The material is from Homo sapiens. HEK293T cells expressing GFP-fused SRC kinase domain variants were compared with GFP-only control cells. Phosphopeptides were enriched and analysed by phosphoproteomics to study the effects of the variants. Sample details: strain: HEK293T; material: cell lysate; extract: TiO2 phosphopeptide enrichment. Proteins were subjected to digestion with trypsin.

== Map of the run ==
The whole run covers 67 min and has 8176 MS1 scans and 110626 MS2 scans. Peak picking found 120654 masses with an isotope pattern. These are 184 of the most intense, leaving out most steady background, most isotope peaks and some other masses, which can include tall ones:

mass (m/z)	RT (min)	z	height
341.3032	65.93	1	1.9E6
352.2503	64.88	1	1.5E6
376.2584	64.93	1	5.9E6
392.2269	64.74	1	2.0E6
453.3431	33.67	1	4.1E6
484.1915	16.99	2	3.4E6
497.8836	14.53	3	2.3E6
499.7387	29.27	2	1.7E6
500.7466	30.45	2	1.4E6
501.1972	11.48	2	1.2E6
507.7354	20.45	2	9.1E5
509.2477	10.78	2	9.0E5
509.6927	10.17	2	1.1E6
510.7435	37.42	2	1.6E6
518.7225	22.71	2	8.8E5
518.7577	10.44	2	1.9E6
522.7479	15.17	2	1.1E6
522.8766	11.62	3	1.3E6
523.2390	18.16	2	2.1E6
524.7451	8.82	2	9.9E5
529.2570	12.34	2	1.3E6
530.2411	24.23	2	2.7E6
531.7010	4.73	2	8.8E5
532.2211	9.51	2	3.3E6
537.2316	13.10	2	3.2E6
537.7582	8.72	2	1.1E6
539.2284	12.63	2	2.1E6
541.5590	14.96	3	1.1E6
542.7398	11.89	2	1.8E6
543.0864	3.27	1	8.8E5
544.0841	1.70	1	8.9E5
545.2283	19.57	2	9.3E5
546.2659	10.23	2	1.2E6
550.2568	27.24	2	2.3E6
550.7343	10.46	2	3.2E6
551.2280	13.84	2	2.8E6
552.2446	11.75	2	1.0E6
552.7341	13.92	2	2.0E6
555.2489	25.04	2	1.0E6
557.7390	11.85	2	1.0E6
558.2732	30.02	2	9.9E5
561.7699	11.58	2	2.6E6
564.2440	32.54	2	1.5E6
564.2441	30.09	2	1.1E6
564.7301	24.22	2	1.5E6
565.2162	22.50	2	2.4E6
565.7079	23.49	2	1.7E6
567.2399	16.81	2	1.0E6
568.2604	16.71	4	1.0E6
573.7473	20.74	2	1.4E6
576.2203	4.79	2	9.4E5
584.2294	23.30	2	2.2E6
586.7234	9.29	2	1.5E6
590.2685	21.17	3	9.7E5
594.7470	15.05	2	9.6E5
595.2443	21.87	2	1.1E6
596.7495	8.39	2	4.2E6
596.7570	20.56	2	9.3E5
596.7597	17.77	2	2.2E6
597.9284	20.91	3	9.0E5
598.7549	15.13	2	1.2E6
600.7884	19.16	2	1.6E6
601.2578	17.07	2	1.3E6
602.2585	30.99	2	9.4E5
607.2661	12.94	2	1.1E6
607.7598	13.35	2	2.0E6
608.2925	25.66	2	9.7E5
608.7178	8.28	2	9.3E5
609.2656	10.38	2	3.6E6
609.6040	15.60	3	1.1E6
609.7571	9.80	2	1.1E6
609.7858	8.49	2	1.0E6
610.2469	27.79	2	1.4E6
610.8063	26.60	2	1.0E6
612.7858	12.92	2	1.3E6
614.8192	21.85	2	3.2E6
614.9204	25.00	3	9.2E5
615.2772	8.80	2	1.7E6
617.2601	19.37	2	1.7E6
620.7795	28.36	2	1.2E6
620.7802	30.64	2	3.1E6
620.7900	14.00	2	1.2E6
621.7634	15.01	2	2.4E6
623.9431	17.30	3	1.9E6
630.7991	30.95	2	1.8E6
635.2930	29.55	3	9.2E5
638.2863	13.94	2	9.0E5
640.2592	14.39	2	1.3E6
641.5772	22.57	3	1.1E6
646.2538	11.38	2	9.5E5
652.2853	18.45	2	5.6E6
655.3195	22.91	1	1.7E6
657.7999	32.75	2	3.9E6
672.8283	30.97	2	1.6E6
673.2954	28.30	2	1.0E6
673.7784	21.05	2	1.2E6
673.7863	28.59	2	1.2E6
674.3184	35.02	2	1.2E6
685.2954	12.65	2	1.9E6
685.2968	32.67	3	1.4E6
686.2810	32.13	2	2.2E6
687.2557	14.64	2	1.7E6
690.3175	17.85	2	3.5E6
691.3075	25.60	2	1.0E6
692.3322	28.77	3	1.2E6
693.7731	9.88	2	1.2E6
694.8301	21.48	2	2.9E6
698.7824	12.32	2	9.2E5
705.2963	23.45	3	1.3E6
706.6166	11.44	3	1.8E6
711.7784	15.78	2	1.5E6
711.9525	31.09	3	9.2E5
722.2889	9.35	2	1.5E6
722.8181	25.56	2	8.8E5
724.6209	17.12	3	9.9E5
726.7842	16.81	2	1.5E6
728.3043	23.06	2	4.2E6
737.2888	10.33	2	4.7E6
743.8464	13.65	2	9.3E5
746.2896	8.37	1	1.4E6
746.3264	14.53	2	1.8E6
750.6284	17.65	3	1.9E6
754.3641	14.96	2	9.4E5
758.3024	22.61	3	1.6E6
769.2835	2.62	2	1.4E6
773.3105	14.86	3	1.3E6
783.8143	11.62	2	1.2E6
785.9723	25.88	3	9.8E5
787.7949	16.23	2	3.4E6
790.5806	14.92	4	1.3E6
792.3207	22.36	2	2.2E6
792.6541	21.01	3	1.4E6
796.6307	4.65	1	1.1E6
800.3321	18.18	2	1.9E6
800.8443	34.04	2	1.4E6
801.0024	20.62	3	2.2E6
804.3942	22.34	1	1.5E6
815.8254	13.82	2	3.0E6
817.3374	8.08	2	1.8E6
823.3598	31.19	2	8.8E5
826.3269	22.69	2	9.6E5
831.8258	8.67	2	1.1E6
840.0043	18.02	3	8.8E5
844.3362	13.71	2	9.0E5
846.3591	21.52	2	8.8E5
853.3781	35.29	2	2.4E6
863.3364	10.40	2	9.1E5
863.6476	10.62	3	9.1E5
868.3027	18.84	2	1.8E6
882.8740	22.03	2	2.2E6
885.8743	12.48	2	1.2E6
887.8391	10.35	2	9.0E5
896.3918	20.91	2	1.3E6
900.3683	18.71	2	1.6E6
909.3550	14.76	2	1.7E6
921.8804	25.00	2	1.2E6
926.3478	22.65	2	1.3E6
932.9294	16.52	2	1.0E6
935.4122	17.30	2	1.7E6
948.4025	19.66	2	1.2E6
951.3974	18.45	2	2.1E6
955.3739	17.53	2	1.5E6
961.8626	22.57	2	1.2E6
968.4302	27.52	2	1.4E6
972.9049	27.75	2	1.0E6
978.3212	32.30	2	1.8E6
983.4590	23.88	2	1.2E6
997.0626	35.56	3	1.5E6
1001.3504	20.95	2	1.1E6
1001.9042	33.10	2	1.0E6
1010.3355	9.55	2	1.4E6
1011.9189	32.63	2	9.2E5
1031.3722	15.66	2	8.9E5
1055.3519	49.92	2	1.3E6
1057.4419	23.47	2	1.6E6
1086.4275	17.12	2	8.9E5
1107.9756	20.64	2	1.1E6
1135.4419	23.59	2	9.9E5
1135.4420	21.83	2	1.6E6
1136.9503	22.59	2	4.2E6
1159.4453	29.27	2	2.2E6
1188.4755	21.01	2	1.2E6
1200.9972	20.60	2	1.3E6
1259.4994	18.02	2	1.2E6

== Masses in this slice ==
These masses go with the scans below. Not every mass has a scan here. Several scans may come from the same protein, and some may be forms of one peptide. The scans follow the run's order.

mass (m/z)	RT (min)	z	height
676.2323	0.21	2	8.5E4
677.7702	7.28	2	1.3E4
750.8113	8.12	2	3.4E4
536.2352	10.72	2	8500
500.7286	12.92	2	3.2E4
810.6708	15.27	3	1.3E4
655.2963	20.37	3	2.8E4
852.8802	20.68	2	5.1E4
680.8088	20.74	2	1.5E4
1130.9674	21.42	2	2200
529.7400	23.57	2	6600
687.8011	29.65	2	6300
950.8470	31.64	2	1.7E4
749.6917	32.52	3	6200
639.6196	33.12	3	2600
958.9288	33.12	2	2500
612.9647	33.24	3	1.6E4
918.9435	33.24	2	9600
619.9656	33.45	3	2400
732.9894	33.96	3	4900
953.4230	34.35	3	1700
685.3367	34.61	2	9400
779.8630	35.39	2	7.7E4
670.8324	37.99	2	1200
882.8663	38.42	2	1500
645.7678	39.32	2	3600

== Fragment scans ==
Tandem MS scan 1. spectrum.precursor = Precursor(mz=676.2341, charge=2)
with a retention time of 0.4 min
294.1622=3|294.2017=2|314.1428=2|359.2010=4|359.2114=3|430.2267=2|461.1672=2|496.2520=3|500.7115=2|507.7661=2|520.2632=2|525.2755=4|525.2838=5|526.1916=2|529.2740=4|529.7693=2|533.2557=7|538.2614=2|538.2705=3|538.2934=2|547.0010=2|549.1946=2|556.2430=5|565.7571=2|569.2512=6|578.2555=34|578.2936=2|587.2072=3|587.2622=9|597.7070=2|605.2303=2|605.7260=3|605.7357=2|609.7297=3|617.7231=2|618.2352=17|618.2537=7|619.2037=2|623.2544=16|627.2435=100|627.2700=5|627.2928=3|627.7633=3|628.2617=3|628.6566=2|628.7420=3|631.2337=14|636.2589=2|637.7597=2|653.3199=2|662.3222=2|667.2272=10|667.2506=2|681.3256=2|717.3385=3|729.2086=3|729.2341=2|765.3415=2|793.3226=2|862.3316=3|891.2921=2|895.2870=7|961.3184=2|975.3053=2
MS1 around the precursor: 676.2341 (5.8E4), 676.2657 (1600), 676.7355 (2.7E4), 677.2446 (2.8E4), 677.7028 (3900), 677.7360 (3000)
Peptide: RHS(ph)TS(ph)PS(ph)PSR
Confidence: highly likely, 95%
Marked peaks: 294.1622 is b2+ | 359.2010 is y3+ | 461.1672 is b3+ | 525.2755 is y5-H3PO4+ | 526.1916 is y4+ | 549.1946 is y9-H3PO4++ | 605.2303 is y5-H2O+ | 623.2544 is y5+ | 627.2435 is parent-H3PO4++ | 631.2337 is b5-H3PO4+ | 667.2272 is parent-H2O++ | 729.2086 is b5+ | 793.3226 is y7-H3PO4+ | 891.2921 is y7+ | 895.2870 is b7-H3PO4+

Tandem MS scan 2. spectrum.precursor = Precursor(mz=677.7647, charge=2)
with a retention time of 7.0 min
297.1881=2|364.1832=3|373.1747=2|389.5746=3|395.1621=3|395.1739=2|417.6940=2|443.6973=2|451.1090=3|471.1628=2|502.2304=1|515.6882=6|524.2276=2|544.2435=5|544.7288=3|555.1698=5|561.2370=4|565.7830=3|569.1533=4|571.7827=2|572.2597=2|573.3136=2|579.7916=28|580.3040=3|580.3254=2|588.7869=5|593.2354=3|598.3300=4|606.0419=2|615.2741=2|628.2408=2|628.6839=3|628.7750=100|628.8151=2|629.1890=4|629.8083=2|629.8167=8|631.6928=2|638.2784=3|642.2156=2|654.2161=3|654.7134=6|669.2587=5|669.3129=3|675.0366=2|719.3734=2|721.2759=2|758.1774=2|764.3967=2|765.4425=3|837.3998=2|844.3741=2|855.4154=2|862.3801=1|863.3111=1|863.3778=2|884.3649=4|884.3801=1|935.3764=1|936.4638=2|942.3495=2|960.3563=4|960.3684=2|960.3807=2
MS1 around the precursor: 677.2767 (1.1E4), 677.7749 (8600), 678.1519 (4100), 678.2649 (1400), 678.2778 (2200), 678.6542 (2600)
Peptide: VKS(ph)PS(ph)PKS(ph)ER
Confidence: about even, 40%
Lower-ranked matches: something else - about even, 60%
Marked peaks: 297.1881 is b3-H3PO4+ | 395.1739 is b3+ | 471.1628 is y3+ | 555.1698 is y8-H2O++ | 561.2370 is b5-H3PO4+ | 598.3300 is y5-H3PO4+ | 628.2408 is y9++ | 628.7750 is parent-H3PO4++ | 669.2587 is parent-NH3++ | 862.3801 is y7-H3PO4+ | 863.3111 is y6+ | 884.3649 is b7+ | 942.3495 is y7-H2O+ | 960.3563 is y7+

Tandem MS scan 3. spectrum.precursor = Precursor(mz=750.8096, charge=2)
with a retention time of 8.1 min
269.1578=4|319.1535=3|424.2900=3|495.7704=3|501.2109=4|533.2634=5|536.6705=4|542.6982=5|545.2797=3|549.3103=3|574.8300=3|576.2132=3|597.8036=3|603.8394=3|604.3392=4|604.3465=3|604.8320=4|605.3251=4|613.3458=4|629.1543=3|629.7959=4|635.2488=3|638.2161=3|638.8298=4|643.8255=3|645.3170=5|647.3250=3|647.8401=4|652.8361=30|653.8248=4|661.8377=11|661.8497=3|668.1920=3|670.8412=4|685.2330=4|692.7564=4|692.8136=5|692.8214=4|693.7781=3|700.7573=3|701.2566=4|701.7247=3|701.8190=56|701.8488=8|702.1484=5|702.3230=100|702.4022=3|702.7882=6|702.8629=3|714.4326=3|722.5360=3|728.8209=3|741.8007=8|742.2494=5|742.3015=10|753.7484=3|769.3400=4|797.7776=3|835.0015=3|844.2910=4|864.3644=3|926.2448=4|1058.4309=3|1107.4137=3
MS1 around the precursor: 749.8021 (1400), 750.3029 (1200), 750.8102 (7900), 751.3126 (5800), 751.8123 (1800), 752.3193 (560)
Peptide: no peptide assigned

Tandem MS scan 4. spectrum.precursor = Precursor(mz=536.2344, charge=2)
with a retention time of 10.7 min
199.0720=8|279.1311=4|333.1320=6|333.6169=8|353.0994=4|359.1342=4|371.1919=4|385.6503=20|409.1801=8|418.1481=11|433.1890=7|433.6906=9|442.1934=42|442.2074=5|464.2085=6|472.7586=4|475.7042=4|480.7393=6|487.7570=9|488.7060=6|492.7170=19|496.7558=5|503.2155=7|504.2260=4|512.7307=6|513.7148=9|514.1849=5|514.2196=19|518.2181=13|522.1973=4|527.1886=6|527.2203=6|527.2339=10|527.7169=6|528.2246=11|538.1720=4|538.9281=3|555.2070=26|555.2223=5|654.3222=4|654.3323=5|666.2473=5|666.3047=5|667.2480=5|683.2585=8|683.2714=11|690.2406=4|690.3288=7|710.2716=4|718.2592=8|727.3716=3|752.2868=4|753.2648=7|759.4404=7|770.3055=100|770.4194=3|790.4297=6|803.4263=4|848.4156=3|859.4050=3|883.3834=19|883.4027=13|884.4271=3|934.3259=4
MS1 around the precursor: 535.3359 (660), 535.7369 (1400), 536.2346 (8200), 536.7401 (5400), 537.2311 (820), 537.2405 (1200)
Peptide: STLSQHY(ph)R
Confidence: almost certain, 99%
Marked peaks: 371.1919 is b4-H2O+ | 385.6503 is y5++ | 418.1481 is y2+ | 433.1890 is y6-H2O++ | 442.1934 is y6++ | 492.7170 is y7++ | 527.2339 is parent-H2O++ | 527.7169 is parent-NH3++ | 538.1720 is y3-NH3+ | 555.2070 is y3+ | 654.3222 is b6+ | 666.2473 is y4-NH3+ | 683.2714 is y4+ | 752.2868 is y5-H2O+ | 753.2648 is y5-NH3+ | 770.3055 is y5+ | 883.3834 is y6+

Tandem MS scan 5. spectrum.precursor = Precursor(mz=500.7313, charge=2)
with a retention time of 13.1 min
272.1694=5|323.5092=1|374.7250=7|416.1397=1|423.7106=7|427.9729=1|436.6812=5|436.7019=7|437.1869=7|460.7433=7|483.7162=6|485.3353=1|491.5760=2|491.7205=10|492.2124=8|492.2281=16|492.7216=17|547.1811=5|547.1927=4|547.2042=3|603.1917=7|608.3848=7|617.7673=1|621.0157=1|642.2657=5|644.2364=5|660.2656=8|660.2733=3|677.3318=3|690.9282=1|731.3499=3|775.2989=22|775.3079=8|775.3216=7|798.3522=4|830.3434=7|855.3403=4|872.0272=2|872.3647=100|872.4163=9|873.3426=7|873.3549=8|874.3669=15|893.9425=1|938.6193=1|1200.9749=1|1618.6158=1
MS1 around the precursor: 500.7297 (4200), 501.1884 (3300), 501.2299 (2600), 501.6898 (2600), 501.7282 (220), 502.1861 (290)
Peptide: KPDIY(ph)ER
Confidence: almost certain, 98%
Marked peaks: 436.6812 is y6++ | 491.7205 is parent-H2O++ | 492.2124 is parent-NH3++ | 547.1927 is y3+ | 642.2657 is y4-H2O+ | 660.2733 is y4+ | 775.2989 is y5+ | 855.3403 is y6-NH3+ | 872.3647 is y6+

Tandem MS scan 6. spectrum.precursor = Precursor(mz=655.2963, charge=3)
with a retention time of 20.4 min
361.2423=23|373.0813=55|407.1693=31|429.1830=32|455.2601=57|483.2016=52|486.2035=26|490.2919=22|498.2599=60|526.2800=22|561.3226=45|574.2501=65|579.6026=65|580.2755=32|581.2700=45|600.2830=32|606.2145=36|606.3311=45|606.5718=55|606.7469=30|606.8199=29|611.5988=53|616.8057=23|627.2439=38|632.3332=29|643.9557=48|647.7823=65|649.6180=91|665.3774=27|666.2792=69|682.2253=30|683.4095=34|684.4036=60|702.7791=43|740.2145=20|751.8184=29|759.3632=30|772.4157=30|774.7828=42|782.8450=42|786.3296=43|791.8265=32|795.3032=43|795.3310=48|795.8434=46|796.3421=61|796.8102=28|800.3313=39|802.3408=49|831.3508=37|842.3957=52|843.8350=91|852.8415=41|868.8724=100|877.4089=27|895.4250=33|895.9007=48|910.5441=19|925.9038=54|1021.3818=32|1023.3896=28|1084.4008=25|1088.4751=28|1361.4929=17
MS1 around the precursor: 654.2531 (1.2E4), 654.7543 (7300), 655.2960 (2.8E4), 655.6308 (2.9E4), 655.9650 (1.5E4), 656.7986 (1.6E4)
Peptide: LNFSHGTHEY(ph)HAETIK
Confidence: almost certain, 99%
Marked peaks: 361.2423 is y3+ | 490.2919 is y4+ | 561.3226 is y5+ | 649.6180 is parent-NH3+++ | 751.8184 is y12++ | 786.3296 is y13-H2O++ | 795.3310 is y13++ | 843.8350 is b14-H2O++ | 852.8415 is b14++ | 868.8724 is y14++ | 877.4089 is b8-NH3+ | 925.9038 is y15++

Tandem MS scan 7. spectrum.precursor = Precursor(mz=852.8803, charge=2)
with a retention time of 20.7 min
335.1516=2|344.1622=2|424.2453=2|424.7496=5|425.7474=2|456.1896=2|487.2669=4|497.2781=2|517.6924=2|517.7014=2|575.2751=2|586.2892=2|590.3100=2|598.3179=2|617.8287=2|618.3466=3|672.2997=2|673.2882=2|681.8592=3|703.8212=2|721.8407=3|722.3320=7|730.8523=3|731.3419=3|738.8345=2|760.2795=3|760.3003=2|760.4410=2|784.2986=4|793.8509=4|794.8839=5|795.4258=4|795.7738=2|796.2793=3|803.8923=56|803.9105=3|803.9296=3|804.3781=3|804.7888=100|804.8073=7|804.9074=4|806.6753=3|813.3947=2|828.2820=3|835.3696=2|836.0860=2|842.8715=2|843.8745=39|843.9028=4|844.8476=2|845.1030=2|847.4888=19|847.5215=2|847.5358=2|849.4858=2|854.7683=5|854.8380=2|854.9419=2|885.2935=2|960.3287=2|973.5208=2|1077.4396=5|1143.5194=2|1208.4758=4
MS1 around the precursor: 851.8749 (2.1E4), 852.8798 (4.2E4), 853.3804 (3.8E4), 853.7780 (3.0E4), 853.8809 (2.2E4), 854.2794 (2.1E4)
Peptide: ASGAGSEFQDQT(ph)RIR picked at isotope +2
Confidence: less likely, 35%
Lower-ranked matches: something else - more likely than not, 65%
Marked peaks: 344.1622 is b5+ | 835.3696 is b9+ | 842.8715 is parent-H2O++ | 1143.5194 is y8+

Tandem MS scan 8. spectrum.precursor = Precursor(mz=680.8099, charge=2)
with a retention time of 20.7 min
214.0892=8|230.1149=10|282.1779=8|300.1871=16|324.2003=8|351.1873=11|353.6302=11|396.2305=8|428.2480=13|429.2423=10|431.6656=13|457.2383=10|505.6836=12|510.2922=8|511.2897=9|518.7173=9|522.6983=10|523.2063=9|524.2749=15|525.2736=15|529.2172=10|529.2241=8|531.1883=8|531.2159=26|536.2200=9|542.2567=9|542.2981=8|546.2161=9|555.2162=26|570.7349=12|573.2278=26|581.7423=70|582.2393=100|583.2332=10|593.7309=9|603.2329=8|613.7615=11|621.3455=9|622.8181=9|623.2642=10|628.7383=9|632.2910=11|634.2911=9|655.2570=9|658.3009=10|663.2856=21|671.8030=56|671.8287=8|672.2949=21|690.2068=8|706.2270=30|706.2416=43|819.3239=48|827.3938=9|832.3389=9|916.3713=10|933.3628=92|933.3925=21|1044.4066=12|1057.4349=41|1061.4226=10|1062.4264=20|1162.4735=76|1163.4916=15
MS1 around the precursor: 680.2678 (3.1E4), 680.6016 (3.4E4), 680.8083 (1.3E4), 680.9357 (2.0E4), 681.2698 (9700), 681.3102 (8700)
Peptide: VVTQNIC(cam)QY(ph)R
Confidence: almost certain, 99%
Marked peaks: 230.1149 is int TQ | 282.1779 is b3-H2O+ | 300.1871 is b3+ | 428.2480 is b4+ | 457.2383 is int TQNI | 522.6983 is y7-NH3++ | 524.2749 is b5-H2O+ | 525.2736 is b5-NH3+ | 531.2159 is y7++ | 542.2981 is b5+ | 546.2161 is y3+ | 573.2278 is y8-NH3++ | 581.7423 is y8++ | 582.2393 is y8++ M+1 | 671.8030 is parent-H2O++ | 672.2949 is parent-NH3++ | 706.2416 is y4+ | 819.3239 is y5+ | 933.3628 is y6+ | 1044.4066 is y7-NH3+ | 1061.4226 is y7+ | 1162.4735 is y8+

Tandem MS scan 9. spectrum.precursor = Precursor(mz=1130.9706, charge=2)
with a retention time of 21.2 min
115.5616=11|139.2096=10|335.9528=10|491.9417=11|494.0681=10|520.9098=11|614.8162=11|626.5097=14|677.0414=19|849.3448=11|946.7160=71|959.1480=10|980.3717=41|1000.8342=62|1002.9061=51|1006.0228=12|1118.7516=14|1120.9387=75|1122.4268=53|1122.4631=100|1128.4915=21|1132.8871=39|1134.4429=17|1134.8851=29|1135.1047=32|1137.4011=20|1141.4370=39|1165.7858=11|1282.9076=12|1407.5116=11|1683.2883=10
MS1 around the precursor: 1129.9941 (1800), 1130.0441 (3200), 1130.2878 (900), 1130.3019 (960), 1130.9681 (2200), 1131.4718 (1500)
Peptide: no peptide assigned

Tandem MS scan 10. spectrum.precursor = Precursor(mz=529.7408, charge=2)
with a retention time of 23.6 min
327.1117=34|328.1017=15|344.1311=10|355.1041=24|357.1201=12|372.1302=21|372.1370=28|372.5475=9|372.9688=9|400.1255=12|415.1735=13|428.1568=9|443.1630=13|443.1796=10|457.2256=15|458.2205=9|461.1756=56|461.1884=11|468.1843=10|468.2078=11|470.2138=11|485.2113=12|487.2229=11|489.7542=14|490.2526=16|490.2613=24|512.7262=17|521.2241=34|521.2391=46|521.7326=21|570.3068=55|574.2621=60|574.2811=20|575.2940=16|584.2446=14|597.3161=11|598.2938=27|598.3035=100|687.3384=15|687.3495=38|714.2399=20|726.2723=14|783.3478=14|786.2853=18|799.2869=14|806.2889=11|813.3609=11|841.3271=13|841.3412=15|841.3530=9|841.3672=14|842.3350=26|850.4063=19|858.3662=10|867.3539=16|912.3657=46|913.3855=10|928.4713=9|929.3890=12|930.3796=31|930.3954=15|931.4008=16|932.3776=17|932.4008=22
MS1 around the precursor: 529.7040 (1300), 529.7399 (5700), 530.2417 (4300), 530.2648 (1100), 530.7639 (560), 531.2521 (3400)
Peptide: KY(ph)IIY(ph)AK
Confidence: almost certain, 99%
Marked peaks: 344.1311 is a2+ | 355.1041 is b2-NH3+ | 372.1302 is b2+ | 428.1568 is int IY(ph)A | 457.2256 is a3+ | 461.1756 is y3+ | 468.1843 is b3-NH3+ | 485.2113 is b3+ | 521.2241 is parent-NH3++ | 570.3068 is a4+ | 574.2621 is y4+ | 598.3035 is b4+ | 687.3495 is y5+ | 841.3271 is b5+ | 912.3657 is b6+ | 930.3796 is y6+

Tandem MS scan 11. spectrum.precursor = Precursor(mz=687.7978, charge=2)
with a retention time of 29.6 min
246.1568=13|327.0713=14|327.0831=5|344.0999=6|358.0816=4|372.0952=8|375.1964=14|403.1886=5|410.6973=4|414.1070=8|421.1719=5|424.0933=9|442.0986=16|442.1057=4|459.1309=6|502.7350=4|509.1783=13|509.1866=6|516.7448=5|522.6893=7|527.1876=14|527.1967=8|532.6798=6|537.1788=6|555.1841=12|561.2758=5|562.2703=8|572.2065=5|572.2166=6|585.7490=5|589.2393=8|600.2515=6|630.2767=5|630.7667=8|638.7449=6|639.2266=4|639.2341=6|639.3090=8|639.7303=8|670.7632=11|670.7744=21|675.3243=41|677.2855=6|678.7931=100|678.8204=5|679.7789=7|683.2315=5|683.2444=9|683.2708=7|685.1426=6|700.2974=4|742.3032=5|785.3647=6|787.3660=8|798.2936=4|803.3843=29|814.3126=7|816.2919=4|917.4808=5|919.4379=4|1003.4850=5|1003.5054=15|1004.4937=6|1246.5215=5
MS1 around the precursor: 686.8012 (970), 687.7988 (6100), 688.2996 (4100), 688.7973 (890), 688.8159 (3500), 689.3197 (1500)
Peptide: QY(ph)SLQNWEAR
Confidence: almost certain, 99%
Marked peaks: 246.1568 is y2+ | 344.0999 is a2+ | 372.0952 is b2+ | 375.1964 is y3+ | 442.0986 is b3-NH3+ | 459.1309 is b3+ | 555.1841 is b4-NH3+ | 561.2758 is y4+ | 572.2166 is b4+ | 675.3243 is y5+ | 678.7931 is parent-H2O++ | 683.2444 is b5-NH3+ | 785.3647 is y6-H2O+ | 803.3843 is y6+ | 814.3126 is b6+ | 1003.5054 is y8+ | 1246.5215 is y9+

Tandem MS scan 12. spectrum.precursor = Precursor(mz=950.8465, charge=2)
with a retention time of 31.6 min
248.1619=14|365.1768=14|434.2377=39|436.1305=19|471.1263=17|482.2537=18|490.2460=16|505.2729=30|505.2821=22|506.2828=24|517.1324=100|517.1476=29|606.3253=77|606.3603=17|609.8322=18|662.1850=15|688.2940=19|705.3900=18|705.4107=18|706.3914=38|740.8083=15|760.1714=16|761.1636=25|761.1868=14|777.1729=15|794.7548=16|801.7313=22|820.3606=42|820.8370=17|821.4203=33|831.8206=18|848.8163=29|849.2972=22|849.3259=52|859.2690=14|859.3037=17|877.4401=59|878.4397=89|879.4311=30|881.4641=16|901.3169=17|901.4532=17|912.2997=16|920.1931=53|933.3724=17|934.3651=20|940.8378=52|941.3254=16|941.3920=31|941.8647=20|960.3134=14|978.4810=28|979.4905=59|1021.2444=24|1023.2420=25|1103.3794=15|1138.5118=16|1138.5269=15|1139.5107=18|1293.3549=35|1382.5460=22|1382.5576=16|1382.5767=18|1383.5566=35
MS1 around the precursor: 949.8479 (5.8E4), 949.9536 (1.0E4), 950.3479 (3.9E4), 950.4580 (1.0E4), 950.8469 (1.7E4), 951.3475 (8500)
Peptide: no peptide assigned

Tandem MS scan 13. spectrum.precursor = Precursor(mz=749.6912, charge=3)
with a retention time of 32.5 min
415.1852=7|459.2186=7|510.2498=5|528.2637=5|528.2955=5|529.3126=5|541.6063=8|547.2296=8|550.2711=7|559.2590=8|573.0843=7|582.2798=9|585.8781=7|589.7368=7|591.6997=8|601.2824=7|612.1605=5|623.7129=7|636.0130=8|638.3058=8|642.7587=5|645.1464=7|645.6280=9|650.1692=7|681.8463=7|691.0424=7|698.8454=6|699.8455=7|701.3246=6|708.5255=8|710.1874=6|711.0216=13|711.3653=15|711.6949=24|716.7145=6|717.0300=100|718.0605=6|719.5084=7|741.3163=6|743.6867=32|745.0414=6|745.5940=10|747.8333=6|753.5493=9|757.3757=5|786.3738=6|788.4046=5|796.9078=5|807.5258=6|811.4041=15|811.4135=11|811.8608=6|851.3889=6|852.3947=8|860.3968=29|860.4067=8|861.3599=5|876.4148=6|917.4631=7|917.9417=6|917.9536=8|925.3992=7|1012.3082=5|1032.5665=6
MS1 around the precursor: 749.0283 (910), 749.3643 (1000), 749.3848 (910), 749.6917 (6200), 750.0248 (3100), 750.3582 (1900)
Peptide: EDGLLPKPLS(ph)SGGEEEEKPR
Confidence: more likely than not, 80%
Lower-ranked matches: EDGLLPKPLSS(ph)GGEEEEKPR - less likely, 10%
Marked peaks for the leading candidate: 415.1852 is b4+ | 510.2498 is b5-H2O+ | 528.2637 is b5+ | 529.3126 is y4+ | 559.2590 is y10++ | 642.7587 is y11++ | 681.8463 is b14-H3PO4++ | 698.8454 is y13-H3PO4++ | 717.0300 is parent-H3PO4+++ | 743.6867 is parent-H2O+++ | 747.8333 is y13++ | 811.4135 is y15-H3PO4++ | 811.8608 is y14++ | 851.3889 is y15-H2O++ | 860.3968 is y15++ | 1032.5665 is b10-H3PO4+

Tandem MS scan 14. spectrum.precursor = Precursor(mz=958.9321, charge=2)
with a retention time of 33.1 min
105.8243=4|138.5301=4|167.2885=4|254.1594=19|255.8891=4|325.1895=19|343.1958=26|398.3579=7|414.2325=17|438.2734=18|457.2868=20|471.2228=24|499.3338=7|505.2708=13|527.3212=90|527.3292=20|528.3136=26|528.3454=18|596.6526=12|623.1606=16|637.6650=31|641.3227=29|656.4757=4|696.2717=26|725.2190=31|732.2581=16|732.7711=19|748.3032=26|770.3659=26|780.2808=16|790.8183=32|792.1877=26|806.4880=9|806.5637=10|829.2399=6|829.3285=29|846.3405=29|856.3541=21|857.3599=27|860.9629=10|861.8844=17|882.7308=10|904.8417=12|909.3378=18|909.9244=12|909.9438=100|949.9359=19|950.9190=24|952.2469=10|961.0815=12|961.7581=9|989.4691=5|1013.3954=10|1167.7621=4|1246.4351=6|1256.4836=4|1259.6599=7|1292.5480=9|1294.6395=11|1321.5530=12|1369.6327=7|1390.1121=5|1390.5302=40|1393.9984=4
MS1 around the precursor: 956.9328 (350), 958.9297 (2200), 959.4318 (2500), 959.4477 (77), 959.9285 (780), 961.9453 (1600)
Peptide: LASALAPS(ph)IY(ph)EHEDIK
Confidence: highly likely, 90%
Marked peaks: 325.1895 is b4-H2O+ | 343.1958 is b4+ | 438.2734 is b5-H2O+ | 527.3212 is b6+ | 641.3227 is y5+ | 770.3659 is y6+ | 829.3285 is b14++ | 1013.3954 is y7+ | 1292.5480 is y10-H3PO4+ | 1390.5302 is y10+

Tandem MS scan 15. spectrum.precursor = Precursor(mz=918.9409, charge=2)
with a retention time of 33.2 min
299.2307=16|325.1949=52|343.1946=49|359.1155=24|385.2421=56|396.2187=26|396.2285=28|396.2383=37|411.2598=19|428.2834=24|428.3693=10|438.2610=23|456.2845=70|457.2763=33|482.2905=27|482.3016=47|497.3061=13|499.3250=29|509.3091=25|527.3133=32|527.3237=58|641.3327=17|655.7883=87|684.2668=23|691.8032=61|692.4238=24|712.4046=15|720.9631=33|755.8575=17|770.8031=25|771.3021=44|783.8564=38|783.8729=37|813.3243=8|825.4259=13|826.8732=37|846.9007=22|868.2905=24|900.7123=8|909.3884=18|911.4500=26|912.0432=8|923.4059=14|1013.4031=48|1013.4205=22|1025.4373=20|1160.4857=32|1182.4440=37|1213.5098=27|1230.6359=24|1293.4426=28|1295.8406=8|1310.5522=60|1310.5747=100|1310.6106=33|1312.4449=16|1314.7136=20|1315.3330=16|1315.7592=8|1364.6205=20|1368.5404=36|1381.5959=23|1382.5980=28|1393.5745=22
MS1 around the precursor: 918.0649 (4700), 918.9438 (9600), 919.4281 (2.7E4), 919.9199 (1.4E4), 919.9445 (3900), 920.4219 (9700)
Relative to scan 14, this peptide measures about 79.98 Da lighter. Shared peaks include scan 14's b4+, b6+, y5+ and y7+. Shifted by that mass: that scan's y10+ to 1310.5747.
Peptide: LASALAPSIY(ph)EHEDIK
Confidence: highly likely, 90%
Marked peaks: 343.1946 is b4+ | 456.2845 is b5+ | 499.3250 is a6+ | 509.3091 is b6-H2O+ | 527.3237 is b6+ | 641.3327 is y5+ | 655.7883 is y10++ | 826.8732 is y14++ | 1013.4031 is y7+ | 1213.5098 is y9+ | 1310.5747 is y10+ | 1381.5959 is y11+ | 1382.5980 is y11+ M+1

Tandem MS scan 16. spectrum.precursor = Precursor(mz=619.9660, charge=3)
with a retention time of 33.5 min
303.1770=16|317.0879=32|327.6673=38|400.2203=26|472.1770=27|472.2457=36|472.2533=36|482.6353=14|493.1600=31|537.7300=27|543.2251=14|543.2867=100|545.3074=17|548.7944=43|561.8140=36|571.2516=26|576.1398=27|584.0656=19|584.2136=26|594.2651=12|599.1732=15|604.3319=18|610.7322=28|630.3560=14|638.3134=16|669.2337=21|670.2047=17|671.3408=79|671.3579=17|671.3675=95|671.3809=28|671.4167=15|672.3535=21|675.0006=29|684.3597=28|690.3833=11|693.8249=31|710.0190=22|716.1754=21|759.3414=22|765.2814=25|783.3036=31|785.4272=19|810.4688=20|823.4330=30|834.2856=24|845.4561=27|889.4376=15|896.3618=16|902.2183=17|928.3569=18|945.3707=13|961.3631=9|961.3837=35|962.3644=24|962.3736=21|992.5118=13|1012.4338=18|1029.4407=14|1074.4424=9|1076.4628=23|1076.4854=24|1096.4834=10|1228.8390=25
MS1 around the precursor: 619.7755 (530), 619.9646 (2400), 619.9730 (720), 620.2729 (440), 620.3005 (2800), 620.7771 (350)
Peptide: YKPY(ph)EEALLQAEAPR
Confidence: highly likely, 85%
Lower-ranked matches: Y(ph)KPYEEALLQAEAPR - less likely, 5%
Marked peaks for the leading candidate: 327.6673 is y6-NH3++ | 472.1770 is b7-H2O++ | 472.2533 is y4+ | 537.7300 is b8++ | 543.2867 is y5+ | 594.2651 is b9++ | 599.1732 is int PY(ph)EE | 670.2047 is int PY(ph)EEA | 671.3408 is y6+ | 693.8249 is b11++ | 961.3631 is b7+ | 1074.4424 is b8+

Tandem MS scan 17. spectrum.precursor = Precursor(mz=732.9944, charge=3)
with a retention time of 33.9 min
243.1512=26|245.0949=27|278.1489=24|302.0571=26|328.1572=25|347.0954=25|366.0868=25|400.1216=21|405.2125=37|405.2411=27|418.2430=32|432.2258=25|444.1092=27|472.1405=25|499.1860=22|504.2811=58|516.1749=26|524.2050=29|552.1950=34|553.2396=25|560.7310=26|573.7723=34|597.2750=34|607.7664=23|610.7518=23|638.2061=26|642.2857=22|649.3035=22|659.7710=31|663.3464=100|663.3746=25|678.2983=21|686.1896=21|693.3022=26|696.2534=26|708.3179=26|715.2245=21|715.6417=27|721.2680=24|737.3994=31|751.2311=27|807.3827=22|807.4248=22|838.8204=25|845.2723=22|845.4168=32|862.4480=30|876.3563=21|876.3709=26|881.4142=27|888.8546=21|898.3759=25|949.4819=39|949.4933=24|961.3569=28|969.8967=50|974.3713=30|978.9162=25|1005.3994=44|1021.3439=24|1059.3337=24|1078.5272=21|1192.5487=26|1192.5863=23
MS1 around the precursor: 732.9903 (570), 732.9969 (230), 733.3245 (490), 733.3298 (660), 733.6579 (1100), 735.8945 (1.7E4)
Peptide: GLAYVEY(ph)ENESQASQAVMK
Confidence: almost certain, 99%
Marked peaks: 278.1489 is y2+ | 405.2125 is b4+ | 504.2811 is b5+ | 663.3464 is y6+ | 838.8204 is y14-NH3++ | 845.4168 is y8-NH3+ | 862.4480 is y8+ | 876.3563 is b7+ | 949.4819 is y9+ | 969.8967 is y16-NH3++ | 1005.3994 is b8+ | 1078.5272 is y10+ | 1192.5487 is y11+

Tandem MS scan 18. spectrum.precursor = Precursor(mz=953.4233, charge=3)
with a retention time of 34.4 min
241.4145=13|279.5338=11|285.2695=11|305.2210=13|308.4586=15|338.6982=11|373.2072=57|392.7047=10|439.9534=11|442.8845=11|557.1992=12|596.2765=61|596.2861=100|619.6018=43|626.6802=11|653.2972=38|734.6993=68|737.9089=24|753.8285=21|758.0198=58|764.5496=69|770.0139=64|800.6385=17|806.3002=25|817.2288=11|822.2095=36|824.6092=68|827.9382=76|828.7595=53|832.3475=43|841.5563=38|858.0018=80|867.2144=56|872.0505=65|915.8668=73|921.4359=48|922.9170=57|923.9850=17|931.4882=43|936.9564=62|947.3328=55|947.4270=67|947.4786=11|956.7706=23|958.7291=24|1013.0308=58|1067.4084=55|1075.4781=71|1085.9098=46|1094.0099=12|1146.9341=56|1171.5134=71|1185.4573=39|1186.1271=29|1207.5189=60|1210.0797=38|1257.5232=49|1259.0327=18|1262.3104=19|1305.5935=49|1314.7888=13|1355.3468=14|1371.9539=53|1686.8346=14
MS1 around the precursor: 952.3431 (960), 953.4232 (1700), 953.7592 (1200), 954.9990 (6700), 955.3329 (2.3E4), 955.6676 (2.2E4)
Peptide: S(ph)ASVTASSESPVEIQNPY(ph)LHVEPEK
Confidence: less likely, 30%
Lower-ranked matches: SASVTASSES(ph)PVEIQNPY(ph)LHVEPEK - less likely, 10%; SASVT(ph)ASSESPVEIQNPY(ph)LHVEPEK - less likely, 5%; something else - about even, 55%
Marked peaks for the leading candidate: 373.2072 is y3+ | 596.2765 is y9++ | 653.2972 is y10++ | 947.4270 is parent-H2O+++ | 1305.5935 is y10+

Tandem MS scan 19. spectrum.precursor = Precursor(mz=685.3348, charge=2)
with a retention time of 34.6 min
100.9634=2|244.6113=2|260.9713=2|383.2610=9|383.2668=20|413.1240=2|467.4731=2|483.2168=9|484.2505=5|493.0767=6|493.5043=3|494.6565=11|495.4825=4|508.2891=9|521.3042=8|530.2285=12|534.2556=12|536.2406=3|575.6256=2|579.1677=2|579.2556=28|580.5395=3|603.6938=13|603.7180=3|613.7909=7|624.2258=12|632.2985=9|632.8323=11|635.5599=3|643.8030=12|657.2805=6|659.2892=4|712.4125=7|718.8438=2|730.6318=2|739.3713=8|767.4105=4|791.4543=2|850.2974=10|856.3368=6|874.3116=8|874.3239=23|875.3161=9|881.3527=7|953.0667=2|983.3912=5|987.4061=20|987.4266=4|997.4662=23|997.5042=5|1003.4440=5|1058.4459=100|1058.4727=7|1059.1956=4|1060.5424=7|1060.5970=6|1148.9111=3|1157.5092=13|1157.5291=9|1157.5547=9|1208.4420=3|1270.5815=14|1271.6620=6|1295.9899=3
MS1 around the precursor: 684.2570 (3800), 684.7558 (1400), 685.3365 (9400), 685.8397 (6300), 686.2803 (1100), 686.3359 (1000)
Peptide: VLVALY(ph)EEPEK
Confidence: almost certain, 99%
Marked peaks: 383.2668 is b4+ | 579.2556 is y9++ | 739.3713 is b6+ | 874.3239 is y6+ | 987.4061 is y7+ | 997.4662 is b8+ | 1058.4459 is y8+ | 1157.5092 is y9+ | 1270.5815 is y10+

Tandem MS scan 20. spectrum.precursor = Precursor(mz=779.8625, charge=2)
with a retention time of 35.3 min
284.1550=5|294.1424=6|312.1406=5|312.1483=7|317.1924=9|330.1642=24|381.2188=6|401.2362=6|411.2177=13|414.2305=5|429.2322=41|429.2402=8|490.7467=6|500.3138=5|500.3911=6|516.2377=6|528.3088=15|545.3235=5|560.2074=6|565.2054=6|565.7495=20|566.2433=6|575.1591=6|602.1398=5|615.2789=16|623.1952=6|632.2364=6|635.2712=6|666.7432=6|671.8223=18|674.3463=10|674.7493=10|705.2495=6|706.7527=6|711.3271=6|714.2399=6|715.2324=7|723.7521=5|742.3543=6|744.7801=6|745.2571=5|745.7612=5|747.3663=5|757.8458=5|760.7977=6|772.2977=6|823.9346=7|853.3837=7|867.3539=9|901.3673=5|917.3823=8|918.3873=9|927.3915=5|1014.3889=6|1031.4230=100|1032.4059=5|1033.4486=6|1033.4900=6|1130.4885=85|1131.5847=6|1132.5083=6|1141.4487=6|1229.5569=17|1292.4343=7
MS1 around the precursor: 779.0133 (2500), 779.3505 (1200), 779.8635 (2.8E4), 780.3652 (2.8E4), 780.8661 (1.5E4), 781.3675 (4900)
Peptide: ESLVVNY(ph)EDLAAR
Confidence: almost certain, 99%
Marked peaks: 317.1924 is y3+ | 330.1642 is b3+ | 401.2362 is a4+ | 411.2177 is b4-H2O+ | 429.2322 is b4+ | 528.3088 is b5+ | 565.7495 is y9++ | 615.2789 is y10++ | 671.8223 is y11++ | 674.3463 is y6+ | 867.3539 is b7-H2O+ | 917.3823 is y7+ | 918.3873 is y7+ M+1 | 1014.3889 is y8-NH3+ | 1031.4230 is y8+ | 1130.4885 is y9+ | 1229.5569 is y10+

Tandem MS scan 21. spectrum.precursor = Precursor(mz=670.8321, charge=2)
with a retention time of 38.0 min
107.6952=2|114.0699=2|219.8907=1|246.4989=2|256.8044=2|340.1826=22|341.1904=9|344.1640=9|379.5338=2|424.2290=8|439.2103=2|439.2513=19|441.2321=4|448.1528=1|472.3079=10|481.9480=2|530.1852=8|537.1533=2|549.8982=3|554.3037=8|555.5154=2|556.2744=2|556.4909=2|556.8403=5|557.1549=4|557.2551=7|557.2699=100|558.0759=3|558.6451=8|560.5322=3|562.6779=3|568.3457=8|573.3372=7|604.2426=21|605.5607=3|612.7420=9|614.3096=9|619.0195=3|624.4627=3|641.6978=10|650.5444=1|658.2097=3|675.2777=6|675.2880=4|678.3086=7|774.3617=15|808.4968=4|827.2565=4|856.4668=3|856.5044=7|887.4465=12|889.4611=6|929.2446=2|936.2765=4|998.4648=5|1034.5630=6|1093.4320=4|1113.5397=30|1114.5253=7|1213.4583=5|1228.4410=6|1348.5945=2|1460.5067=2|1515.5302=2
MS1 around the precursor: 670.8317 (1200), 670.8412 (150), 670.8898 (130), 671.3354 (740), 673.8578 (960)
Peptide: NIPEIVAVY(ph)SR
Confidence: almost certain, 99%
Marked peaks: 557.2699 is y9++ | 604.2426 is y4+ | 675.2880 is y5+ | 774.3617 is y6+ | 887.4465 is y7+ | 998.4648 is y8-H2O+ | 1113.5397 is y9+

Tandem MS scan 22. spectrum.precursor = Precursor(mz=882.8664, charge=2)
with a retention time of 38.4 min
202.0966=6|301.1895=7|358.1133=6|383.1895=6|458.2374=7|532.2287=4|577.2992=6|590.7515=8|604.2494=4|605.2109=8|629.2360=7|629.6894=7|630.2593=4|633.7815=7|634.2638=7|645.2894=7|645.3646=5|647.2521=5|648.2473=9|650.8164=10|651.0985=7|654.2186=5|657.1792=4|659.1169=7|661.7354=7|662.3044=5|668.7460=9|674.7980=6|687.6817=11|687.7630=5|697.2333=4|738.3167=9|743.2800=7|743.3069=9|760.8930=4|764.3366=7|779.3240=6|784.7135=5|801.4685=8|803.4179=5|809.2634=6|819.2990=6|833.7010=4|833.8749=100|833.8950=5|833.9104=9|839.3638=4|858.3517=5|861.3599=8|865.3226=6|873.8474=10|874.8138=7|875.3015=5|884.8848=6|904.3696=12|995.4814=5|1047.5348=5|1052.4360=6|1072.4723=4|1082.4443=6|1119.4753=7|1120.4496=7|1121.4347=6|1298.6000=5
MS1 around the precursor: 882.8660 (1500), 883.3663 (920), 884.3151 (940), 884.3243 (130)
Peptide: SSDELDAWTDFRS(ph)R
Confidence: highly likely, 90%
Marked peaks: 532.2287 is b5+ | 629.2360 is b6-H2O+ | 645.2894 is y4+ | 647.2521 is b6+ | 738.3167 is y11++ | 743.2800 is y5-NH3+ | 833.8749 is parent-H3PO4++ | 839.3638 is y13++ | 861.3599 is y6+ | 873.8474 is parent-H2O++ | 904.3696 is b8+ | 1120.4496 is b10+

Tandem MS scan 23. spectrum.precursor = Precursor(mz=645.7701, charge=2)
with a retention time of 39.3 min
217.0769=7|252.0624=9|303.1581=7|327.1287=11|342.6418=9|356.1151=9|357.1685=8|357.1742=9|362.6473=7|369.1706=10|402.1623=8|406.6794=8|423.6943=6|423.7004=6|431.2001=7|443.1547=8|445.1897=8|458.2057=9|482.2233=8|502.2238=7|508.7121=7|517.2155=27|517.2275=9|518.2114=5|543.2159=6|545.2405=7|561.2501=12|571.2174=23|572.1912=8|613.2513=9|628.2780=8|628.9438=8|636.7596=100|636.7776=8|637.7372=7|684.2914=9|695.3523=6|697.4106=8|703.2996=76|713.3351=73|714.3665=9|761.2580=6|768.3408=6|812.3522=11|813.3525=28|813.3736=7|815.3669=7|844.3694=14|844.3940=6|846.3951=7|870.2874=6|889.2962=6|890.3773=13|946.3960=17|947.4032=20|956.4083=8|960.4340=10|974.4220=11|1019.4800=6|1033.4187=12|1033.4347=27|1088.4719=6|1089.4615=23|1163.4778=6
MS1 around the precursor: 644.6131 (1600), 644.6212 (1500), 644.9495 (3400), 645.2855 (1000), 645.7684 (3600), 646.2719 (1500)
Peptide: QESGWWY(ph)VR
Confidence: almost certain, 99%
Marked peaks: 327.1287 is b3-H2O+ | 402.1623 is b4+ | 445.1897 is y5++ | 508.7121 is y7-NH3++ | 517.2155 is y3+ | 571.2174 is b5-NH3+ | 636.7596 is parent-H2O++ | 703.2996 is y4+ | 946.3960 is y6+ | 947.4032 is y6+ M+1 | 1033.4347 is y7+

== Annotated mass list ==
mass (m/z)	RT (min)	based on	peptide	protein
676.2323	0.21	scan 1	RHS(ph)TS(ph)PS(ph)PSR	U2SURP
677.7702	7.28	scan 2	VKS(ph)PS(ph)PKS(ph)ER (only a guess)	U2SURP, if the peptide is right
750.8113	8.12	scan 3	unknown	-
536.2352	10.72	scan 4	STLSQHY(ph)R	ZNF33A (or a close relative)
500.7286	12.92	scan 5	KPDIY(ph)ER	MCM4
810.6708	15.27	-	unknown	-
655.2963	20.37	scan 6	LNFSHGTHEY(ph)HAETIK	PKM
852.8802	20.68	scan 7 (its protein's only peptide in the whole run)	ASGAGSEFQDQT(ph)RIR picked at isotope +2 (only a guess)	NOM1, if the peptide is right (rests on one peptide)
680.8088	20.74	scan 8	VVTQNIC(cam)QY(ph)R	CCAR2
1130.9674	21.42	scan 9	unknown	-
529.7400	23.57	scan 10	KY(ph)IIY(ph)AK	MCM2
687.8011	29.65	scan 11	QY(ph)SLQNWEAR	GSS
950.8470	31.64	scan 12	unknown	-
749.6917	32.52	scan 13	EDGLLPKPLS(ph)SGGEEEEKPR (site uncertain)	CCAR2
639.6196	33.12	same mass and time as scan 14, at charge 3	LASALAPS(ph)IY(ph)EHEDIK	MCM4
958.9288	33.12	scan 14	LASALAPS(ph)IY(ph)EHEDIK	MCM4
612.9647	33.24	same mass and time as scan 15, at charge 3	LASALAPSIY(ph)EHEDIK	MCM4
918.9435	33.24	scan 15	LASALAPSIY(ph)EHEDIK	MCM4
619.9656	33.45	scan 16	YKPY(ph)EEALLQAEAPR (site uncertain)	SART3
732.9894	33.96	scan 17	GLAYVEY(ph)ENESQASQAVMK	SART3
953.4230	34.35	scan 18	S(ph)ASVTASSESPVEIQNPY(ph)LHVEPEK (only a guess)	TP53BP2, if the peptide is right
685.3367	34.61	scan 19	VLVALY(ph)EEPEK	MYCBP
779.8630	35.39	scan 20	ESLVVNY(ph)EDLAAR	MCM2
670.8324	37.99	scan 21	NIPEIVAVY(ph)SR	CXorf38
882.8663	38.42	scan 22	SSDELDAWTDFRS(ph)R	FOXO3
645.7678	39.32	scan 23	QESGWWY(ph)VR	SH3PXD2A

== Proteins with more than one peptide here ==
- Scans 5, 14 and 15: 2 peptides of DNA replication licensing factor MCM4 (MCM4, P33991). These scans cover residues 455-477 of its 863 residues.
- Scans 8 and 13: 2 peptides of Cell cycle and apoptosis regulator protein 2 (CCAR2, Q8N163). These scans cover residues 617-636 and 748-757 of its 923 residues.
- Scans 10 and 20: 2 peptides of DNA replication licensing factor MCM2 (MCM2, P49736). These scans cover residues 228-240 and 722-728 of its 904 residues.
- Scans 16 and 17: 2 peptides of Spliceosome associated factor 3, U4/U6 recycling protein (SART3, Q15020). These scans cover residues 295-309 and 842-860 of its 963 residues.